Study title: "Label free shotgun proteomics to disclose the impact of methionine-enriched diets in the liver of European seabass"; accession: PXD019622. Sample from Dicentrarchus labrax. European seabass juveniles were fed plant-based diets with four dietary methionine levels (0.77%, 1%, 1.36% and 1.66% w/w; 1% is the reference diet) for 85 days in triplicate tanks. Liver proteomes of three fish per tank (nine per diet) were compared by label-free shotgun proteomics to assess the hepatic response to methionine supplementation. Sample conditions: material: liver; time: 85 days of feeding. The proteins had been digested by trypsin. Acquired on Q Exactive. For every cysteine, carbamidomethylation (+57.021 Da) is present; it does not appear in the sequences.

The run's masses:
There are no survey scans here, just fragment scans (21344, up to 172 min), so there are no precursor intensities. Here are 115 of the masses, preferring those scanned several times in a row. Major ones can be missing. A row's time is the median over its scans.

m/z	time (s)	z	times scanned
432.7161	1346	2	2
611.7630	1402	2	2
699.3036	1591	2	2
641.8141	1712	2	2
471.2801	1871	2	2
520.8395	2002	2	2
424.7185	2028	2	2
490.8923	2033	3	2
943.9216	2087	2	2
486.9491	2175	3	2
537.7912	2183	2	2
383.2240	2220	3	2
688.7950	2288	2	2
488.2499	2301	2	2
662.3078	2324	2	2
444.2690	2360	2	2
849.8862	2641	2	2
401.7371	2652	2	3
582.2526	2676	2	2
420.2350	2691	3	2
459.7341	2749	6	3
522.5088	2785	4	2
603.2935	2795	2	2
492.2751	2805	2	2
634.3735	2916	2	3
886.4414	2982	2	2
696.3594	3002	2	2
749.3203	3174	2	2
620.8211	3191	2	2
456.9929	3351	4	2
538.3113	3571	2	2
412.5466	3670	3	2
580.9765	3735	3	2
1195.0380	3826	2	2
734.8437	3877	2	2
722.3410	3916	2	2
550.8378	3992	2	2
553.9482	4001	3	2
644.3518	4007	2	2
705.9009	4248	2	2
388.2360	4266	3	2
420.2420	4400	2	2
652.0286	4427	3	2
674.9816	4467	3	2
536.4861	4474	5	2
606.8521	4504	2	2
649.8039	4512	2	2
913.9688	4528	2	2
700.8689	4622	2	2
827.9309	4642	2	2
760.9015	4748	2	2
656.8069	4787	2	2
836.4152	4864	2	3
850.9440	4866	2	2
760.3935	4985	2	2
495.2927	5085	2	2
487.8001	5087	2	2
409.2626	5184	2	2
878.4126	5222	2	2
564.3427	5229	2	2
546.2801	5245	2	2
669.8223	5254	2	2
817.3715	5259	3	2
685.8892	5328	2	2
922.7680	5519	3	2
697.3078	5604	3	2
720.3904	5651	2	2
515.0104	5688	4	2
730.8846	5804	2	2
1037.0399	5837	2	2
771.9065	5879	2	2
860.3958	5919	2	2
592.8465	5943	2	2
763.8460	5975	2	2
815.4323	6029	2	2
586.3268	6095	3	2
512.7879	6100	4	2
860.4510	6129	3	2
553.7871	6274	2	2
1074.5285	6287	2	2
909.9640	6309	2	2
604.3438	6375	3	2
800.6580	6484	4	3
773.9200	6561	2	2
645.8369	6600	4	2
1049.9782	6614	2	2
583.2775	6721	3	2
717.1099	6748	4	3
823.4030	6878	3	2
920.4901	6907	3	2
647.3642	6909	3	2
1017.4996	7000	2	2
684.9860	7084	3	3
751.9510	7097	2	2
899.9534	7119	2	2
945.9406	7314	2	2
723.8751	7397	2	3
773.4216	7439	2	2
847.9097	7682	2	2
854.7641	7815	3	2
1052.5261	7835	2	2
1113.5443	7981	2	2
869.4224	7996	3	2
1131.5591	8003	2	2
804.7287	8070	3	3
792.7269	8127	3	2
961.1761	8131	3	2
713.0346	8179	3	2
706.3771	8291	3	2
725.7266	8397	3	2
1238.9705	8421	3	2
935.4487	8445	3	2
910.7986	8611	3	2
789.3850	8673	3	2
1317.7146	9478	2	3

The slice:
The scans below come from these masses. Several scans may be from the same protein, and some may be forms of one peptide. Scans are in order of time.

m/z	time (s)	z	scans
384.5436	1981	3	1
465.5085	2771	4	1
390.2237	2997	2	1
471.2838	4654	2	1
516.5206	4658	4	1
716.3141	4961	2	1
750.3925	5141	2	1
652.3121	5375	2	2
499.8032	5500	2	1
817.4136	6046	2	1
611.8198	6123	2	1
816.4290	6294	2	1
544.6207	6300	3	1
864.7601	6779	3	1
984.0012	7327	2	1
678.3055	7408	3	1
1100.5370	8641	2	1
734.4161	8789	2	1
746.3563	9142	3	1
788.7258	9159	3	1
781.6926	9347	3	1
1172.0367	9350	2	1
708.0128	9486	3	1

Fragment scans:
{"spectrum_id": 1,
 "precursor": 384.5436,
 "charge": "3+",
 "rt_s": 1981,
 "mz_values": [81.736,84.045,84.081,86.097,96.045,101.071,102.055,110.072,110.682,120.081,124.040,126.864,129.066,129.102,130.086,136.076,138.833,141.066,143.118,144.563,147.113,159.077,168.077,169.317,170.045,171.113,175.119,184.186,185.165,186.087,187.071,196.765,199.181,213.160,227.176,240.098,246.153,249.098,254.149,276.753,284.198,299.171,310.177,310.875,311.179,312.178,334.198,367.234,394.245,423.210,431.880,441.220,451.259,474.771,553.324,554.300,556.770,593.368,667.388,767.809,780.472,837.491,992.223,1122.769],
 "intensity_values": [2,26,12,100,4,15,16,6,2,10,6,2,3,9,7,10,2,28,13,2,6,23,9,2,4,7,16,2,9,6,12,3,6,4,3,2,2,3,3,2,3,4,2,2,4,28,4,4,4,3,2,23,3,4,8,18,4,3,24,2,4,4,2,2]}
Top candidate: GEQGILLEHR [confident]
Protein: Peroxiredoxin-like 2A (DLA_Ib05040, E6ZHX8)
Explained peaks: 84.045 = imm. E-H2O, 86.097 = imm. L/I, 101.071 = imm. Q, 102.055 = imm. E, 110.072 = imm. H, 143.118 = GI-CO internal, 159.077 = a(2), 171.113 = GI internal, 175.119 = y(1), 186.087 = QG internal, 187.071 = b(2), 199.181 = IL-CO internal, 227.176 = IL internal, 284.198 = GIL internal, 299.171 = QGI internal, 312.178 = y(2), 334.198 = y(5)^2, 423.210 = y(3)-H2O, 441.220 = y(3), 474.771 = y(8)-NH3^2, 554.300 = y(4), 667.388 = y(5), 780.472 = y(6), 837.491 = y(7)

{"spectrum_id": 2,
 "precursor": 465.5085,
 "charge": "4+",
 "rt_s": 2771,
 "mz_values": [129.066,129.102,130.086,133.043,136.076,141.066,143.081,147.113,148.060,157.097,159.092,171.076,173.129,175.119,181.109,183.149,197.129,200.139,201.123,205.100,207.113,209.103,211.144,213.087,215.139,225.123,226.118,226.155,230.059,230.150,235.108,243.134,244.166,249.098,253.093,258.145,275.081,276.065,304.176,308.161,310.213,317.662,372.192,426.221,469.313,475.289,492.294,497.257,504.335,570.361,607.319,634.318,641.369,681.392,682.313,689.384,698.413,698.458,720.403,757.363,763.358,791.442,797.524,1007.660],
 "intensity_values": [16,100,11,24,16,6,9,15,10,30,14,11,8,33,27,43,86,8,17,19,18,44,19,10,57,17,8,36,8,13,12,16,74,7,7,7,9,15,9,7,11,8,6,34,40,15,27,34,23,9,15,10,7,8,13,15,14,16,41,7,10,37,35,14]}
Top candidate: ELFSTCNPIVTKPKPK [confident]
Protein: Heat shock protein 4b (hspa4b, A0A8C4DUU6)
Explained peaks: 129.102 = y(1)-H2O, 130.086 = y(1)-NH3, 133.043 = imm. C(cam), 147.113 = y(1), 215.139 = a(2), 225.123 = b(2)-H2O, 226.155 = y(2)-H2O, 243.134 = b(2), 244.166 = y(2), 310.213 = PIV internal, 372.192 = b(3)-H2O, 469.313 = y(4), 504.335 = y(9)^2, 641.369 = y(11)^2, 698.458 = y(6), 797.524 = y(7), 1007.660 = y(9)

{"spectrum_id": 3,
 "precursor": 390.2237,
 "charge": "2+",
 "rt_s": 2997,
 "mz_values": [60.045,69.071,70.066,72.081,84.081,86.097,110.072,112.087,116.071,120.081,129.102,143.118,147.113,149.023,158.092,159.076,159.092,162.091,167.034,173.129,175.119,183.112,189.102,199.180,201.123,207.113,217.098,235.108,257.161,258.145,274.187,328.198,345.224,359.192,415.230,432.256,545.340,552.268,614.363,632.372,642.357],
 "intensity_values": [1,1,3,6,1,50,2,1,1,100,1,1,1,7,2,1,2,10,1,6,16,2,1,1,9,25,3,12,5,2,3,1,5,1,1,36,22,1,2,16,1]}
Top candidate: FSISAVR [confident]
Protein: Phosphoglucomutase 2 (pgm2, A0A8C4IV70)
Explained peaks: 60.045 = imm. S, 72.081 = imm. V, 86.097 = imm. L/I, 112.087 = imm. R-NH3, 120.081 = imm. F, 158.092 = y(1)-NH3, 159.076 = SA internal, 173.129 = SI-CO internal, 175.119 = y(1), 183.112 = SI-H2O internal, 201.123 = SI internal, 207.113 = a(2), 217.098 = b(2)-H2O, 235.108 = b(2), 257.161 = y(2)-NH3, 258.145 = SAV internal, 274.187 = y(2), 328.198 = y(3)-NH3, 345.224 = y(3), 359.192 = SISA internal, 415.230 = y(4)-NH3, 432.256 = y(4), 545.340 = y(5), 614.363 = y(6)-H2O, 632.372 = y(6)

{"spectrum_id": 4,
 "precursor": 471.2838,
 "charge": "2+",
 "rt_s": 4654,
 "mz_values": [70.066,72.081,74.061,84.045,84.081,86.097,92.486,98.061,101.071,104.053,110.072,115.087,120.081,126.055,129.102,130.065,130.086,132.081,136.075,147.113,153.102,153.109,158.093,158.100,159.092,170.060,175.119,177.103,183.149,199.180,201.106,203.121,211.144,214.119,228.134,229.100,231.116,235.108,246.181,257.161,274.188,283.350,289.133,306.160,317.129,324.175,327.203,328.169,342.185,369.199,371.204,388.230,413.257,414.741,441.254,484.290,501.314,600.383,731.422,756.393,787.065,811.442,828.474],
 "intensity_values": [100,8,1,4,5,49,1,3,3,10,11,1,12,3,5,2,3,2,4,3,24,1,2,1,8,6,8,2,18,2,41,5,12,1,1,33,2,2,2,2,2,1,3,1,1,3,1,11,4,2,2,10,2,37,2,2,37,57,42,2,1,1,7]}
Top candidate: LPMVLNVR [confident]
Protein: UDP-glucuronosyltransferase (ugt5d1, A0A8C4DWD0)
Explained peaks: 70.066 = imm. P, 72.081 = imm. V, 86.097 = imm. L/I, 104.053 = imm. M, 158.093 = y(1)-NH3, 175.119 = y(1), 183.149 = a(2), 201.106 = PM-CO internal, 203.121 = MV-CO internal, 211.144 = b(2), 214.119 = NV internal, 228.134 = LN internal, 229.100 = PM internal, 231.116 = MV internal, 257.161 = y(2)-NH3, 274.188 = y(2), 324.175 = b(3)-H2O, 327.203 = VLN internal, 328.169 = PMV internal, 342.185 = b(3), 371.204 = y(3)-NH3, 388.230 = y(3), 413.257 = a(4), 414.741 = y(7)^2, 441.254 = b(4), 484.290 = y(4)-NH3, 501.314 = y(4), 600.383 = y(5), 731.422 = y(6), 811.442 = y(7)-NH3, 828.474 = y(7)

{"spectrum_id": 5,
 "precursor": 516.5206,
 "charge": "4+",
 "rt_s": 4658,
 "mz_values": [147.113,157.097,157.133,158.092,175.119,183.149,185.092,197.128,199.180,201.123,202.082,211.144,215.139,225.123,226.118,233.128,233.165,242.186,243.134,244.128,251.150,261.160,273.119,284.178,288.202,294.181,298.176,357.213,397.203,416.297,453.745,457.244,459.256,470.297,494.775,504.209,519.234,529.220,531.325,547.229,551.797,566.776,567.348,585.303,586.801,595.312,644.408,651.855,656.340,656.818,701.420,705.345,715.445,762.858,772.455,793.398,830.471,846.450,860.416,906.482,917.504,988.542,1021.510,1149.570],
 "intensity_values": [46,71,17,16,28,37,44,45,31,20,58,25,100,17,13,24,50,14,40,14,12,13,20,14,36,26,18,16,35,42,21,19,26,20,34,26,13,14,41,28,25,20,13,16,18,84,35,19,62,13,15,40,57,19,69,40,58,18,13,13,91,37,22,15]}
Top candidate: SPLLKDPYQDIHAQYFK [confident]
Protein: Phosphoglucomutase 2 (pgm2, A0A8C4IV70)
Explained peaks: 147.113 = y(1), 157.097 = a(2), 185.092 = b(2), 294.181 = y(2), 298.176 = b(3), 357.213 = LKD internal, 397.203 = y(6)^2, 453.745 = y(7)^2, 457.244 = y(3), 470.297 = LLKD internal, 504.209 = DPYQ internal, 566.776 = y(9)-NH3^2, 567.348 = PLLKD internal, 585.303 = y(4), 656.340 = y(5), 656.818 = y(10)^2, 705.345 = y(11)^2, 762.858 = y(12)^2, 793.398 = y(6), 906.482 = y(7), 1021.510 = y(8), 1149.570 = y(9)

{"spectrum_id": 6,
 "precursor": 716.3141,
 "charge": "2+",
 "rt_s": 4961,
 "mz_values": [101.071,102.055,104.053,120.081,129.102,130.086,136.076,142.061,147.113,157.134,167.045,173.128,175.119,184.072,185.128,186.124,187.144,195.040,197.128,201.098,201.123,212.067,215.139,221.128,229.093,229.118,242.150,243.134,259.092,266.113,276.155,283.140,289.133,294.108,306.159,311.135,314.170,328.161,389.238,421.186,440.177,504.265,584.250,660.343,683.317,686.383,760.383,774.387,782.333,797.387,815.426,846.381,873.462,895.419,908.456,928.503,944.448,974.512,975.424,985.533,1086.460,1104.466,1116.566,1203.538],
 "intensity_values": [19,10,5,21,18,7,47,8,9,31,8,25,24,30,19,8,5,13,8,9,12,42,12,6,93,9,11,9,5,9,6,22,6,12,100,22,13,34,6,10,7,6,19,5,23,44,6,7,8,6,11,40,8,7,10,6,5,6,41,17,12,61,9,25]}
Top candidate: NNVEEYVYDMR [confident]
Protein: Heat shock protein 4b (hspa4b, A0A8C4DUU6)
Explained peaks: 102.055 = imm. E, 104.053 = imm. M, 136.076 = imm. Y, 175.119 = y(1), 201.098 = a(2), 201.123 = VE-CO internal, 212.067 = b(2)-NH3, 229.093 = b(2), 229.118 = VE internal, 259.092 = EE internal, 289.133 = y(2)-NH3, 306.159 = y(2), 311.135 = b(3)-NH3, 328.161 = b(3), 421.186 = y(3), 440.177 = b(4)-NH3, 584.250 = y(4), 683.317 = y(5), 846.381 = y(6), 975.424 = y(7), 1086.460 = y(8)-H2O, 1104.466 = y(8), 1203.538 = y(9)

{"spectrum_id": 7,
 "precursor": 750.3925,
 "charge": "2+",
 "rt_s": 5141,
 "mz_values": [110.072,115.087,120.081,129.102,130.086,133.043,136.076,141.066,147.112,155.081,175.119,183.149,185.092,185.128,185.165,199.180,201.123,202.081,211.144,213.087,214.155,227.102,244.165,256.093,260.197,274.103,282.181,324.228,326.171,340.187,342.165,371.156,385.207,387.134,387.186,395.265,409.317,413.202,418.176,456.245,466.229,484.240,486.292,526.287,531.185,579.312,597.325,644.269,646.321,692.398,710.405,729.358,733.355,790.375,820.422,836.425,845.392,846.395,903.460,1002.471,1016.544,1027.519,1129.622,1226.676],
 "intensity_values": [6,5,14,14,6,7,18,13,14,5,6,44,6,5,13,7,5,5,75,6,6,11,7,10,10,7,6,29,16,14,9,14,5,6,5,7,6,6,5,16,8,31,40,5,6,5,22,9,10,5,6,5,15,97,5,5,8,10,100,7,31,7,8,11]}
Top candidate: ASDPLILGSCPEIK [confident]
Protein: Pyridoxal phosphate homeostasis protein (PROSC, A0A8P4GQX9)
Explained peaks: 129.102 = y(1)-H2O, 130.086 = y(1)-NH3, 133.043 = imm. C(cam), 141.066 = b(2)-H2O, 147.112 = y(1), 183.149 = PL-CO internal, 185.092 = DP-CO internal, 211.144 = PL internal, 213.087 = DP internal, 227.102 = PE internal, 256.093 = b(3)-H2O, 260.197 = y(2), 274.103 = b(3), 324.228 = PLI internal, 326.171 = DPL internal, 340.187 = PEI internal, 371.156 = b(4), 387.134 = CPE internal, 413.202 = SDPL internal, 418.176 = LGSC internal, 456.245 = a(5), 466.229 = b(5)-H2O, 484.240 = b(5), 486.292 = y(4), 579.312 = b(6)-H2O, 597.325 = b(6), 646.321 = y(5), 692.398 = b(7)-H2O, 710.405 = b(7), 733.355 = y(6), 790.375 = y(7), 903.460 = y(8), 1016.544 = y(9), 1129.622 = y(10), 1226.676 = y(11)

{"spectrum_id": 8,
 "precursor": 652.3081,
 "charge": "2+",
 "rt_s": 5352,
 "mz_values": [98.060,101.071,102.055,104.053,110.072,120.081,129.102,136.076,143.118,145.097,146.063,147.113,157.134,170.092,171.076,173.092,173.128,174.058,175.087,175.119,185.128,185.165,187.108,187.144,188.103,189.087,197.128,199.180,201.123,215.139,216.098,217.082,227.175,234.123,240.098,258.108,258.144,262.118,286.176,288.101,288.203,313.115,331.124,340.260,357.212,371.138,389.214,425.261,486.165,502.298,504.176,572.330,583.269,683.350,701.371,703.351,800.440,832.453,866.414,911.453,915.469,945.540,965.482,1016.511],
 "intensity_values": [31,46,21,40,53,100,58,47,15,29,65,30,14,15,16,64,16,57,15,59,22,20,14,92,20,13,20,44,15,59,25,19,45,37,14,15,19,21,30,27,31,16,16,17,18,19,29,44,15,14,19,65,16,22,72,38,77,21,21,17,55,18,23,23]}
Top candidate: (ac)-MNTDVEFHIR [confident]
Protein: Family with sequence similarity 91 member A1 (fam91a1, A0A8C4HEX3)
Explained peaks: 102.055 = imm. E, 104.053 = imm. M, 110.072 = imm. H, 120.081 = imm. F, 146.063 = a(1), 174.058 = b(1), 175.119 = y(1), 188.103 = NT-CO internal, 189.087 = TD-CO internal, 216.098 = NT internal, 217.082 = TD internal, 288.101 = b(2), 288.203 = y(2), 313.115 = NTD-H2O internal, 331.124 = NTD internal, 371.138 = b(3)-H2O, 425.261 = y(3), 486.165 = b(4)-H2O, 504.176 = b(4), 572.330 = y(4), 701.371 = y(5), 800.440 = y(6), 915.469 = y(7), 1016.511 = y(8)

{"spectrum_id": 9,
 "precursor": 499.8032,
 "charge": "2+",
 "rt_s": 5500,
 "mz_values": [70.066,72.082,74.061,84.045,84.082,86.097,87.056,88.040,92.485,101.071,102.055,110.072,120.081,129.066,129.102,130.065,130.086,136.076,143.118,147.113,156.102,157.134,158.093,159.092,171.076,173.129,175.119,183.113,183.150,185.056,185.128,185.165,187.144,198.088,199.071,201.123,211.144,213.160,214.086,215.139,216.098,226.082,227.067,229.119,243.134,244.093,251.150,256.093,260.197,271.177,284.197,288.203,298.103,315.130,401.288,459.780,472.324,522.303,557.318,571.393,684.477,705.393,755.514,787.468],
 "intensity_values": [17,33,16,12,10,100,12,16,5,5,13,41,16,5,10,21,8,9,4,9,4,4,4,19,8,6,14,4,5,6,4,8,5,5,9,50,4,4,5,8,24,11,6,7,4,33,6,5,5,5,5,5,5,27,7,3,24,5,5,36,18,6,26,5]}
Top candidate: NEALVALLR [confident]
Protein: Calponin-homology (CH) domain-containing protein (A0A8P4KSI7)
Explained peaks: 72.082 = imm. V, 84.045 = imm. E-H2O, 86.097 = imm. L/I, 87.056 = a(1), 102.055 = imm. E, 157.134 = AL-CO internal, 158.093 = y(1)-NH3, 175.119 = y(1), 185.128 = AL internal, 185.165 = LV-CO internal, 213.160 = LV internal, 216.098 = a(2), 226.082 = b(2)-H2O, 227.067 = b(2)-NH3, 244.093 = b(2), 271.177 = y(2)-NH3, 284.197 = ALV internal, 288.203 = y(2), 298.103 = b(3)-NH3, 315.130 = b(3), 401.288 = y(3), 472.324 = y(4), 571.393 = y(5), 684.477 = y(6), 755.514 = y(7)

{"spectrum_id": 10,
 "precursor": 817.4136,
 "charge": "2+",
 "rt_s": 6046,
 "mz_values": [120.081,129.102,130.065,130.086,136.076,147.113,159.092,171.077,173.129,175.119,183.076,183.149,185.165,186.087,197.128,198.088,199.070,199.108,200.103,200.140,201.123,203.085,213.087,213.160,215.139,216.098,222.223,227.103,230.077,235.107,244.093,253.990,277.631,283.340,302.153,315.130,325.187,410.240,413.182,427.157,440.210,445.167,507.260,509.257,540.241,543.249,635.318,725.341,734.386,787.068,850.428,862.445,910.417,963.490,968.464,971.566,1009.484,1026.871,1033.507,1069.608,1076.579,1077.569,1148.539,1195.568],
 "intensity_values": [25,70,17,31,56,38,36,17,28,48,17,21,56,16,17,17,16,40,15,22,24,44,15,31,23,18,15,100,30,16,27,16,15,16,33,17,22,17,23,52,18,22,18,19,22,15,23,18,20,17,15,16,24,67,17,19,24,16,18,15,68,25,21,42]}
Top candidate: DNNTLLTQVQQTMK [confident]
Protein: Dynactin subunit 2 (DCTN2, E6ZF86)
Explained peaks: 129.102 = y(1)-H2O, 130.086 = y(1)-NH3, 147.113 = y(1), 230.077 = b(2), 427.157 = b(4)-H2O, 445.167 = b(4), 507.260 = y(4), 540.241 = b(5)-H2O, 635.318 = y(5), 734.386 = y(6), 862.445 = y(7), 963.490 = y(8), 1076.579 = y(9)

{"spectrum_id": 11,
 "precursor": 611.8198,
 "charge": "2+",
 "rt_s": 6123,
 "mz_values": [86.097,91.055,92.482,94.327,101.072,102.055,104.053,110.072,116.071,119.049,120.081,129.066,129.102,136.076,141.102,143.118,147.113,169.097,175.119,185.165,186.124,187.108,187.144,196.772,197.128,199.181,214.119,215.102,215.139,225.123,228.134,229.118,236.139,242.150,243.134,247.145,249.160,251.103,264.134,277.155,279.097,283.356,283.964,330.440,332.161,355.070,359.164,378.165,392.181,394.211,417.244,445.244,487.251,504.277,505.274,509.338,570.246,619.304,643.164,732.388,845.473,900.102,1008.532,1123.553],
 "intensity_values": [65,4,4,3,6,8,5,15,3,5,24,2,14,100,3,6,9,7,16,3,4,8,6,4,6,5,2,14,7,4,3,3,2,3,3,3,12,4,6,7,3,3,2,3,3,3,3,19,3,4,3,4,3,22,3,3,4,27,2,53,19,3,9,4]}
Top candidate: VDYLLDSLER [confident]
Protein: Zgc:55733 (A0A8C4DR87)
Explained peaks: 86.097 = imm. L/I, 102.055 = imm. E, 136.076 = imm. Y, 175.119 = y(1), 187.108 = a(2), 215.102 = b(2), 215.139 = LE-CO internal, 225.123 = LE-H2O internal, 229.118 = LD internal, 243.134 = LE internal, 249.160 = YL-CO internal, 251.103 = DY-CO internal, 277.155 = YL internal, 279.097 = DY internal, 378.165 = b(3), 392.181 = DYL internal, 417.244 = y(3), 487.251 = y(4)-NH3, 504.277 = y(4), 619.304 = y(5), 732.388 = y(6), 845.473 = y(7), 1008.532 = y(8), 1123.553 = y(9)

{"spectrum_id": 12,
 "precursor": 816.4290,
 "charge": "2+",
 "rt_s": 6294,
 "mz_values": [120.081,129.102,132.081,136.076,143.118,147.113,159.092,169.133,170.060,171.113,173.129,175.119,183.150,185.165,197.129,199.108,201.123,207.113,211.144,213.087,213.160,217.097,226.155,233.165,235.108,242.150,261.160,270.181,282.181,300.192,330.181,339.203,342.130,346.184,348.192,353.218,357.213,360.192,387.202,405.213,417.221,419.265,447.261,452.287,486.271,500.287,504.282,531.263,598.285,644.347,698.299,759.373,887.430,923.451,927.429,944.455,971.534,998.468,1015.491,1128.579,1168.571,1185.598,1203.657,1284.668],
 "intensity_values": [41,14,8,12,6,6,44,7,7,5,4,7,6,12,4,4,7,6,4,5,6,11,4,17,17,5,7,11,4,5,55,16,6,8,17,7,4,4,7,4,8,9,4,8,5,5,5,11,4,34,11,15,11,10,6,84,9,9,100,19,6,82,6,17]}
Top candidate: FSLVGIAGQDLNAGNR [confident]
Protein: Calponin-homology (CH) domain-containing protein (A0A8P4KSI7)
Explained peaks: 120.081 = imm. F, 143.118 = GI-CO internal, 171.113 = GI internal, 173.129 = SL-CO internal, 175.119 = y(1), 185.165 = LV-CO internal, 201.123 = SL internal, 207.113 = a(2), 213.160 = LV internal, 217.097 = b(2)-H2O, 235.108 = b(2), 242.150 = GIA internal, 270.181 = LVG internal, 282.181 = SLV-H2O internal, 300.192 = SLV internal, 330.181 = b(3)-H2O, 346.184 = y(3), 348.192 = b(3), 357.213 = SLVG internal, 417.221 = y(4), 419.265 = a(4), 447.261 = b(4), 486.271 = b(5)-H2O, 504.282 = b(5), 531.263 = y(5), 644.347 = y(6), 759.373 = y(7), 887.430 = y(8), 927.429 = y(9)-NH3, 944.455 = y(9), 998.468 = y(10)-NH3, 1015.491 = y(10), 1128.579 = y(11), 1168.571 = y(12)-NH3, 1185.598 = y(12), 1284.668 = y(13)

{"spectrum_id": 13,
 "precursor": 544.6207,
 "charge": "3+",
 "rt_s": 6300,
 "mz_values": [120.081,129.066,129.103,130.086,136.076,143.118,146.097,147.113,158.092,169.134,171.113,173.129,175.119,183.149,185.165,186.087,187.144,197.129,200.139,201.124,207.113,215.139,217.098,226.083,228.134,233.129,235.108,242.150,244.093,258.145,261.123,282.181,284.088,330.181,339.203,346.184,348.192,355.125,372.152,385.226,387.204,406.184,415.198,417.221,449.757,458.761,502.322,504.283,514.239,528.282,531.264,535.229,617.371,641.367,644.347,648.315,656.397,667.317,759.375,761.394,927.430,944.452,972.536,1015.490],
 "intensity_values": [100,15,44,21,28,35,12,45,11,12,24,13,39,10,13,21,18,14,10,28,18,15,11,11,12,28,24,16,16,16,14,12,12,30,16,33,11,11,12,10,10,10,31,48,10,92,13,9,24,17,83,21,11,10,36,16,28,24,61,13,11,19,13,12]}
The same neutral mass as scan 12, in a different charge state and at about the same time. The peaks in common include that scan's y(1), y(3), y(4), y(5), y(6), y(7), y(9) and y(10).
Top candidate: FSLVGIAGQDLNAGNR [confident]
Protein: Calponin-homology (CH) domain-containing protein (A0A8P4KSI7)
Explained peaks: 120.081 = imm. F, 129.066 = AG internal, 143.118 = GI-CO internal, 158.092 = y(1)-NH3, 171.113 = GI internal, 173.129 = SL-CO internal, 175.119 = y(1), 186.087 = GQ internal, 200.139 = LN-CO internal, 201.124 = SL internal, 207.113 = a(2), 217.098 = b(2)-H2O, 228.134 = LN internal, 235.108 = b(2), 242.150 = GIA internal, 244.093 = QD internal, 330.181 = b(3)-H2O, 346.184 = y(3), 348.192 = b(3), 372.152 = AGQD internal, 417.221 = y(4), 504.283 = b(5), 514.239 = y(5)-NH3, 531.264 = y(5), 617.371 = b(6), 644.347 = y(6), 759.375 = y(7), 927.430 = y(9)-NH3, 944.452 = y(9), 1015.490 = y(10)

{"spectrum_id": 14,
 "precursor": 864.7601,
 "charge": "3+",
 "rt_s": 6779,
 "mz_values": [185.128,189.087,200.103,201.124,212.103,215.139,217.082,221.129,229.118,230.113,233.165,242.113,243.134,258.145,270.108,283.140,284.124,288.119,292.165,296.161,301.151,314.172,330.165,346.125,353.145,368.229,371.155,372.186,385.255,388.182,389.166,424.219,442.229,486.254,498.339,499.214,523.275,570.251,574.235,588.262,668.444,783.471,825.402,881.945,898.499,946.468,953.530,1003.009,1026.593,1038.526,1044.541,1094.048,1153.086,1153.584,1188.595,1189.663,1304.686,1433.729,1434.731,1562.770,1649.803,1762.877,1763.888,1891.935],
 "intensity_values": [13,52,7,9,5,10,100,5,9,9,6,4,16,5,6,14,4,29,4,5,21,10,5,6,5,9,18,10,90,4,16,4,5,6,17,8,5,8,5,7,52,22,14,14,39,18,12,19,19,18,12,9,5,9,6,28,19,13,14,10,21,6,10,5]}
Top candidate: SEATQALELSEEDYKDDGLIPLR [confident]
Protein: Thioredoxin-like protein 1 (txnl1, A0A8C4DQ79)
Explained peaks: 185.128 = AL internal, 189.087 = a(2), 200.103 = QA internal, 201.124 = LS internal, 212.103 = TQ-H2O internal, 215.139 = LE-CO internal, 217.082 = b(2), 230.113 = TQ internal, 243.134 = LE internal, 270.108 = b(3)-H2O, 283.140 = ATQ-H2O internal, 288.119 = b(3), 292.165 = YK internal, 296.161 = ALE-H2O internal, 301.151 = ATQ internal, 314.172 = ALE internal, 330.165 = ELS internal, 346.125 = SEE internal, 368.229 = y(3)-NH3, 371.155 = b(4)-H2O, 372.186 = ATQA internal, 385.255 = y(3), 389.166 = b(4), 442.229 = QALE internal, 498.339 = y(4), 499.214 = b(5)-H2O, 570.251 = b(6)-H2O, 588.262 = b(6), 668.444 = y(6), 783.471 = y(7), 825.402 = y(14)^2, 881.945 = y(15)^2, 898.499 = y(8), 946.468 = y(16)^2, 1003.009 = y(17)^2, 1026.593 = y(9), 1038.526 = y(18)^2, 1094.048 = y(19)-NH3^2, 1153.086 = y(20)^2, 1153.584 = y(20)^2 isotope, 1188.595 = y(21)^2, 1189.663 = y(10), 1304.686 = y(11), 1433.729 = y(12), 1434.731 = y(12) isotope, 1562.770 = y(13), 1649.803 = y(14), 1762.877 = y(15), 1763.888 = y(15) isotope, 1891.935 = y(16)

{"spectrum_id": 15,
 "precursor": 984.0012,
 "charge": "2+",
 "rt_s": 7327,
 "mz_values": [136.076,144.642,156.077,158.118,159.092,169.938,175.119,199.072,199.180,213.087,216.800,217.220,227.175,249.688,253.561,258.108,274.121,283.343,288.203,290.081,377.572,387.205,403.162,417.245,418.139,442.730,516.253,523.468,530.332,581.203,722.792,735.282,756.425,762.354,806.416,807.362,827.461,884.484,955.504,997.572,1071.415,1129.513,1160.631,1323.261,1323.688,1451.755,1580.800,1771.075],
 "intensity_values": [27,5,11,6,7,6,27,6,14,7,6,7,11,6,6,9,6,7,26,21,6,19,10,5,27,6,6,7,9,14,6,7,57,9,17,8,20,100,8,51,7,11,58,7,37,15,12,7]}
Top candidate: LLCEQYYLGAPELELR [confident]
Protein: a variant or close relative of Protein-serine/threonine kinase (A0A8C4GUY5)
Explained peaks: 136.076 = imm. Y, 175.119 = y(1), 199.180 = a(2), 227.175 = b(2), 258.108 = EQ internal, 274.121 = LC internal, 288.203 = y(2), 290.081 = CE internal, 387.205 = b(3), 403.162 = LCE internal, 417.245 = y(3), 418.139 = CEQ internal, 516.253 = b(4), 530.332 = y(4), 581.203 = CEQY internal, 756.425 = y(6), 807.362 = b(6), 827.461 = y(7), 884.484 = y(8), 997.572 = y(9), 1160.631 = y(10), 1323.688 = y(11), 1451.755 = y(12), 1580.800 = y(13)

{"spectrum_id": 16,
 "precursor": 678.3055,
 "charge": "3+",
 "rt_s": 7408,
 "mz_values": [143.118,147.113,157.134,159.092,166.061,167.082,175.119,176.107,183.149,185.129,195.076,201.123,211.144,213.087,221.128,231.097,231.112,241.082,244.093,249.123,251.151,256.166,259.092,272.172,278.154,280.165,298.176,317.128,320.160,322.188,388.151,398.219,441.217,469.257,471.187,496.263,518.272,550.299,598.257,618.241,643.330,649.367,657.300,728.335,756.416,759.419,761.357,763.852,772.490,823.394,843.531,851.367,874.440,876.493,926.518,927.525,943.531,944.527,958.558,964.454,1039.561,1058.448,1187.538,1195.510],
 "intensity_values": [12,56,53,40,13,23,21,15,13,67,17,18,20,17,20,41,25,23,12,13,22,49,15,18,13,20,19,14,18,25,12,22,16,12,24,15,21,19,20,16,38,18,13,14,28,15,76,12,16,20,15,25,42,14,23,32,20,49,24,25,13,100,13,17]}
Top candidate: EEFTAFLHPEEFDYMK [confident]
Protein: EF-hand domain-containing protein (rcn3, A0A8C4DRV7)
Explained peaks: 147.113 = y(1), 231.097 = a(2), 241.082 = b(2)-H2O, 259.092 = b(2), 278.154 = y(2), 320.160 = FTA internal, 388.151 = b(3)-H2O, 398.219 = FLH internal, 441.217 = y(3), 469.257 = AFLH internal, 598.257 = y(9)^2, 618.241 = PEEFD internal, 728.335 = y(11)^2, 763.852 = y(12)^2, 1058.448 = y(8), 1195.510 = y(9)

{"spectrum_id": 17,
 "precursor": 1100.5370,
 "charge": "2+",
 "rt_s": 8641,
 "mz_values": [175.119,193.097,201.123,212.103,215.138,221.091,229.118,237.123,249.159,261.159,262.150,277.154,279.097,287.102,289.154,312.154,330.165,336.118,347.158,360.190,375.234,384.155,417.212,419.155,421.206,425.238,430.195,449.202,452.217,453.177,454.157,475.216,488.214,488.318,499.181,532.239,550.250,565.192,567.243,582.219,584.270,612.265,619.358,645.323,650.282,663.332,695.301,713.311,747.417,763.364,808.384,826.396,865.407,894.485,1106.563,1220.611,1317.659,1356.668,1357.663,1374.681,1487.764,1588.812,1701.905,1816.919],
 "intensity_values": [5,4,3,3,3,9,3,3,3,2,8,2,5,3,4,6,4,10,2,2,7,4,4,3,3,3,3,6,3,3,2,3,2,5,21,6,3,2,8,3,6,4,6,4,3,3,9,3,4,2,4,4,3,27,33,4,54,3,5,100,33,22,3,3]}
Top candidate: YGYDLTLGPNPDFQMLLSR [confident]
Protein: Pyridoxal phosphate homeostasis protein (PROSC, A0A8P4GQX9)
Explained peaks: 175.119 = y(1), 193.097 = a(2), 201.123 = LS internal, 212.103 = PN internal, 215.138 = LT internal, 221.091 = b(2), 229.118 = DL internal, 262.150 = y(2), 279.097 = YD internal, 312.154 = DLT-H2O internal, 330.165 = DLT internal, 336.118 = GYD internal, 375.234 = y(3), 384.155 = b(3), 449.202 = GYDL internal, 488.214 = PDFQ internal, 488.318 = y(4), 499.181 = b(4), 584.270 = a(5), 612.265 = b(5), 619.358 = y(5), 695.301 = b(6)-H2O, 713.311 = b(6), 747.417 = y(6), 808.384 = b(7)-H2O, 826.396 = b(7), 865.407 = b(8)-H2O, 894.485 = y(7), 1106.563 = y(9), 1220.611 = y(10), 1317.659 = y(11), 1356.668 = y(12)-H2O, 1357.663 = y(12)-NH3, 1374.681 = y(12), 1487.764 = y(13), 1588.812 = y(14), 1701.905 = y(15), 1816.919 = y(16)

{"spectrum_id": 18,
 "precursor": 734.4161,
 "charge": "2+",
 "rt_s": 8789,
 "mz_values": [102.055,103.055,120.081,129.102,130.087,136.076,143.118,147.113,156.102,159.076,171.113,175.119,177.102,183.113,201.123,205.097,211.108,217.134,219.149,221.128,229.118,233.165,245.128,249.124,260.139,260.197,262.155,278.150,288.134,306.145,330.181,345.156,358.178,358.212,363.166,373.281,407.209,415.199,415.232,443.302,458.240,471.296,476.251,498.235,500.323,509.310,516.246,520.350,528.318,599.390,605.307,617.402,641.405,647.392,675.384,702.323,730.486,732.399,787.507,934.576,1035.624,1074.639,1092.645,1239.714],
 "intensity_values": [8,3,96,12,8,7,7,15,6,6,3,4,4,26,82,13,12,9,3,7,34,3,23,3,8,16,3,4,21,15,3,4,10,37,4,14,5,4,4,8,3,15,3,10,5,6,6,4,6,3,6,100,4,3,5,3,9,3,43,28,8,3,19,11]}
Top candidate: EVFGTFGIPFLLK [confident]
Protein: Ubiquitin carboxyl-terminal hydrolase 7 (usp7, A0A8C4DH30)
Explained peaks: 102.055 = a(1), 120.081 = imm. F, 129.102 = y(1)-H2O, 130.087 = y(1)-NH3, 143.118 = GI-CO internal, 147.113 = y(1), 159.076 = GT internal, 171.113 = GI internal, 177.102 = FG-CO internal, 201.123 = a(2), 205.097 = FG internal, 211.108 = b(2)-H2O, 217.134 = PF-CO internal, 221.128 = TF-CO internal, 229.118 = b(2), 245.128 = PF internal, 249.124 = TF internal, 260.197 = y(2), 288.134 = FGT-H2O internal, 306.145 = FGT internal, 358.178 = b(3)-H2O, 358.212 = IPF internal, 363.166 = GTFG internal, 373.281 = y(3), 415.199 = b(4)-H2O, 415.232 = FGIP internal, 471.296 = IPFL internal, 509.310 = y(9)-H2O^2, 516.246 = b(5)-H2O, 520.350 = y(4), 617.402 = y(5), 730.486 = y(6), 787.507 = y(7), 934.576 = y(8), 1035.624 = y(9), 1074.639 = y(10)-H2O, 1092.645 = y(10), 1239.714 = y(11)

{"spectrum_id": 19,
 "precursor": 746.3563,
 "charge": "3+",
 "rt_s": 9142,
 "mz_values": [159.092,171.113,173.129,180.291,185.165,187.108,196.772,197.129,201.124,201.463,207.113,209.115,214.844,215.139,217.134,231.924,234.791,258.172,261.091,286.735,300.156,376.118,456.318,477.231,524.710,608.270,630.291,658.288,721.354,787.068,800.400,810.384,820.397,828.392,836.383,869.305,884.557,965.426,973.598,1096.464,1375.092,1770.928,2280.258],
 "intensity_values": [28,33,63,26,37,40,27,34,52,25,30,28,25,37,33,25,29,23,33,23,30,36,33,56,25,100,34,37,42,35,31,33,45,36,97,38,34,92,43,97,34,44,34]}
Top candidate: VTPFSYYIGIMEDIMNSEK [probable]
Protein: Family with sequence similarity 91 member A1 (fam91a1, A0A8C4HEX3)
Explained peaks: 173.129 = a(2), 201.124 = b(2), 376.118 = MED internal, 477.231 = y(4), 608.270 = y(5), 658.288 = PFSYY internal, 721.354 = y(6), 836.383 = y(7), 965.426 = y(8), 1096.464 = y(9)

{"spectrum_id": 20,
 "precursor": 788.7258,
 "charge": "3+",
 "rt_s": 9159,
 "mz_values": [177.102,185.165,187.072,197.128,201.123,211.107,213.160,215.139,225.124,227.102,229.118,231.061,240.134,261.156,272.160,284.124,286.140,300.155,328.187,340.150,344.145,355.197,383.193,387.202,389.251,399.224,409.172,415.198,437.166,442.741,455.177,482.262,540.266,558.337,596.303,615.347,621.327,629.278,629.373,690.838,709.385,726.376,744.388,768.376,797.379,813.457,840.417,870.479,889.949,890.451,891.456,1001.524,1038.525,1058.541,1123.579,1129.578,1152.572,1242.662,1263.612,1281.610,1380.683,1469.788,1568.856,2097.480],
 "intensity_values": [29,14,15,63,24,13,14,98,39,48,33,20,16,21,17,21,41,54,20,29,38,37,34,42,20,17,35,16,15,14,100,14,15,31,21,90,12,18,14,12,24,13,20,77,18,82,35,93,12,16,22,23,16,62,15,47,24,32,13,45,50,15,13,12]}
Top candidate: ELDDLVDAIVENFFEPEKNK [confident]
Protein: Phosphoglucomutase 2 (pgm2, A0A8C4IV70)
Explained peaks: 215.139 = a(2), 225.124 = b(2)-H2O, 261.156 = y(2), 286.140 = VDA internal, 300.155 = DAI internal, 328.187 = DLV internal, 340.150 = b(3)-H2O, 344.145 = LDD internal, 355.197 = PEK internal, 389.251 = y(3), 399.224 = LVDA internal, 455.177 = b(4)-H2O, 615.347 = y(5), 690.838 = y(11)^2, 726.376 = y(6)-H2O, 744.388 = y(6), 840.417 = y(14)^2, 889.949 = y(15)^2, 890.451 = y(15)^2 isotope, 891.456 = y(7), 1038.525 = y(8), 1152.572 = y(9), 1263.612 = y(10)-H2O, 1281.610 = y(10), 1380.683 = y(11)

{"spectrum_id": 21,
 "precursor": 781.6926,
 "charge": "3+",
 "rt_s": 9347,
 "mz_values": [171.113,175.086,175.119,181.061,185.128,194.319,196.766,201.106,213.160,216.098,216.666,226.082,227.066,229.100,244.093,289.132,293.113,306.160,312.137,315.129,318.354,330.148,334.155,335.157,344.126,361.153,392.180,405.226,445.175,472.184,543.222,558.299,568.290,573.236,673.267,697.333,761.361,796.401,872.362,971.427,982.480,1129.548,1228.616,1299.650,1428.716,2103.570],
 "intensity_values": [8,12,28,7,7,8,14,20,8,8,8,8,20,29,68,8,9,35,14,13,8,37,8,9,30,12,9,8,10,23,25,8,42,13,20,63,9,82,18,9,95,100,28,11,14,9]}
Top candidate: DQPMTPMDQAVFWVEYVMR [confident]
Protein: UDP-glucuronosyltransferase (ugt5d1, A0A8C4DWD0)
Explained peaks: 171.113 = AV internal, 175.119 = y(1), 201.106 = PM-CO internal, 216.098 = a(2), 226.082 = b(2)-H2O, 227.066 = b(2)-NH3, 229.100 = PM internal, 244.093 = b(2), 289.132 = y(2)-NH3, 293.113 = EY internal, 306.160 = y(2), 312.137 = PMT-H2O internal, 315.129 = DQA internal, 330.148 = PMT internal, 334.155 = FW internal, 344.126 = PMD internal, 392.180 = VEY internal, 405.226 = y(3), 445.175 = TPMD internal, 472.184 = b(4), 543.222 = PMDQA internal, 568.290 = y(4), 573.236 = b(5), 673.267 = PMTPMD internal, 697.333 = y(5), 796.401 = y(6), 982.480 = y(7), 1129.548 = y(8), 1228.616 = y(9), 1299.650 = y(10)

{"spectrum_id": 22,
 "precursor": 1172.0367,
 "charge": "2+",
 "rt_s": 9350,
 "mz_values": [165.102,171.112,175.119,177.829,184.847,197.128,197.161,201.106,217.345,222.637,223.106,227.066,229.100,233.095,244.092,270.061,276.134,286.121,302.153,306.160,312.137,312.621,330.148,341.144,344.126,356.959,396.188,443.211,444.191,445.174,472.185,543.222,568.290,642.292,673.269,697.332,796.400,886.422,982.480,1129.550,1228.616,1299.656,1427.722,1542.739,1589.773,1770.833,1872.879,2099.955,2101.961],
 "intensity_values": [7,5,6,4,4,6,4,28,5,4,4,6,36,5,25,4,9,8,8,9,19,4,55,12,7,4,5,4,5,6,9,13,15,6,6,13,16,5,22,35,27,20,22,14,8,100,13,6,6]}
Same neutral mass as scan 21, in a different charge state and at about the same time. The peaks in common include scan 21's y(2), y(4), y(5), y(6), y(7), y(8), y(9) and y(10).
Top candidate: DQPMTPMDQAVFWVEYVMR [confident]
Protein: UDP-glucuronosyltransferase (ugt5d1, A0A8C4DWD0)
Explained peaks: 171.112 = AV internal, 175.119 = y(1), 201.106 = PM-CO internal, 227.066 = b(2)-NH3, 229.100 = PM internal, 233.095 = MT internal, 244.092 = b(2), 306.160 = y(2), 312.137 = PMT-H2O internal, 330.148 = PMT internal, 341.144 = b(3), 344.126 = PMD internal, 444.191 = a(4), 445.174 = TPMD internal, 472.185 = b(4), 543.222 = PMDQA internal, 568.290 = y(4), 642.292 = PMDQAV internal, 673.269 = PMTPMD internal, 697.332 = y(5), 796.400 = y(6), 982.480 = y(7), 1129.550 = y(8), 1228.616 = y(9), 1299.656 = y(10), 1427.722 = y(11), 1542.739 = y(12), 1770.833 = y(14), 2099.955 = y(17)

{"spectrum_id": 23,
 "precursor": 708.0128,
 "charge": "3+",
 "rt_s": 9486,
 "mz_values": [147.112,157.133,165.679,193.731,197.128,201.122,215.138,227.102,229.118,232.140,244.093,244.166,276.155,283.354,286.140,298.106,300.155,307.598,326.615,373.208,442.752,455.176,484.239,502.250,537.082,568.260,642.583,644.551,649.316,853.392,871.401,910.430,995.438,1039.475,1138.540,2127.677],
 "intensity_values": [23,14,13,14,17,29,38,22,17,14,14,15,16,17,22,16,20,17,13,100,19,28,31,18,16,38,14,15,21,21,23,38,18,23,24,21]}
Against scan 20, this peptide measures about 242.14 Da lighter. Shifted by that mass: that scan's y(3) to 147.112 (y(1) here), y(5) to 373.208 (y(3) here), y(6) to 502.250 (y(4) here), y(7) to 649.316 (y(5) here), y(9) to 910.430 (y(7) here).
Top candidate: ELDDLVDAIVENFFEPEK [confident]
Protein: Phosphoglucomutase 2 (pgm2, A0A8C4IV70)
Explained peaks: 147.112 = y(1), 201.122 = LD-CO internal, 215.138 = a(2), 227.102 = EP internal, 229.118 = LD internal, 244.093 = EN internal, 276.155 = y(2), 286.140 = VDA internal, 300.155 = DAI internal, 373.208 = y(3), 455.176 = b(4)-H2O, 484.239 = y(4)-H2O, 502.250 = y(4), 568.260 = b(5)-H2O, 649.316 = y(5), 853.392 = b(8)-H2O, 871.401 = b(8), 910.430 = y(7), 1039.475 = y(8), 1138.540 = y(9)

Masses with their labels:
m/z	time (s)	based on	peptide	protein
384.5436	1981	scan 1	GEQGILLEHR	Peroxiredoxin-like 2A (E6ZHX8)
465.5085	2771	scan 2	ELFSTCNPIVTKPKPK	hspa4b
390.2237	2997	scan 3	FSISAVR	pgm2
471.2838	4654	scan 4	LPMVLNVR	ugt5d1
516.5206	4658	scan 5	SPLLKDPYQDIHAQYFK	pgm2
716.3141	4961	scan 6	NNVEEYVYDMR	hspa4b
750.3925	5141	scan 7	ASDPLILGSCPEIK	PROSC
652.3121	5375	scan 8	(ac)-MNTDVEFHIR	fam91a1
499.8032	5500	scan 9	NEALVALLR	Calponin-homology (CH) domain-containing protein (A0A8P4KSI7)
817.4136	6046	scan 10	DNNTLLTQVQQTMK	DCTN2
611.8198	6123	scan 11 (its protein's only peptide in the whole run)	VDYLLDSLER	Zgc:55733 (A0A8C4DR87) (rests on one peptide)
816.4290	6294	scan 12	FSLVGIAGQDLNAGNR	Calponin-homology (CH) domain-containing protein (A0A8P4KSI7)
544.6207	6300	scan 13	FSLVGIAGQDLNAGNR	Calponin-homology (CH) domain-containing protein (A0A8P4KSI7)
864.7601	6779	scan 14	SEATQALELSEEDYKDDGLIPLR	txnl1
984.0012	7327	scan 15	LLCEQYYLGAPELELR	a variant or close relative of Protein-serine/threonine kinase (A0A8C4GUY5)
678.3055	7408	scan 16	EEFTAFLHPEEFDYMK	rcn3
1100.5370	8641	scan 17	YGYDLTLGPNPDFQMLLSR	PROSC
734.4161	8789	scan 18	EVFGTFGIPFLLK	usp7
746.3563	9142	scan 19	VTPFSYYIGIMEDIMNSEK	fam91a1
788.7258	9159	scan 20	ELDDLVDAIVENFFEPEKNK	pgm2
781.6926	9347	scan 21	DQPMTPMDQAVFWVEYVMR	ugt5d1
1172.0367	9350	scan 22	DQPMTPMDQAVFWVEYVMR	ugt5d1
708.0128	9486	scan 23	ELDDLVDAIVENFFEPEK	pgm2

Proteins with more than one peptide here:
- Scans 2 and 6: 2 peptides of Heat shock protein 4b (hspa4b, A0A8C4DUU6). These scans cover residues 632-642 and 787-802 of its 854 residues.
- Scans 3, 5, 20 and 23: 4 peptides of Phosphoglucomutase 2 (pgm2, A0A8C4IV70). These scans cover residues 217-233, 516-522 and 590-609 of its 615 residues.
- Scans 4, 21 and 22: 2 peptides of UDP-glucuronosyltransferase (ugt5d1, A0A8C4DWD0). These scans cover residues 170-177 and 453-471 of its 530 residues.
- Scans 7 and 17: 2 peptides of Pyridoxal phosphate homeostasis protein (PROSC, A0A8P4GQX9). These scans cover residues 74-87 and 185-203 of its 294 residues.
- Scans 8 and 19: 2 peptides of Family with sequence similarity 91 member A1 (fam91a1, A0A8C4HEX3). These scans cover residues 1-10 and 92-110 of its 833 residues.
- Scans 9, 12 and 13: 2 peptides of Calponin-homology (CH) domain-containing protein (A0A8P4KSI7). These scans cover residues 214-222 and 452-467 of its 605 residues.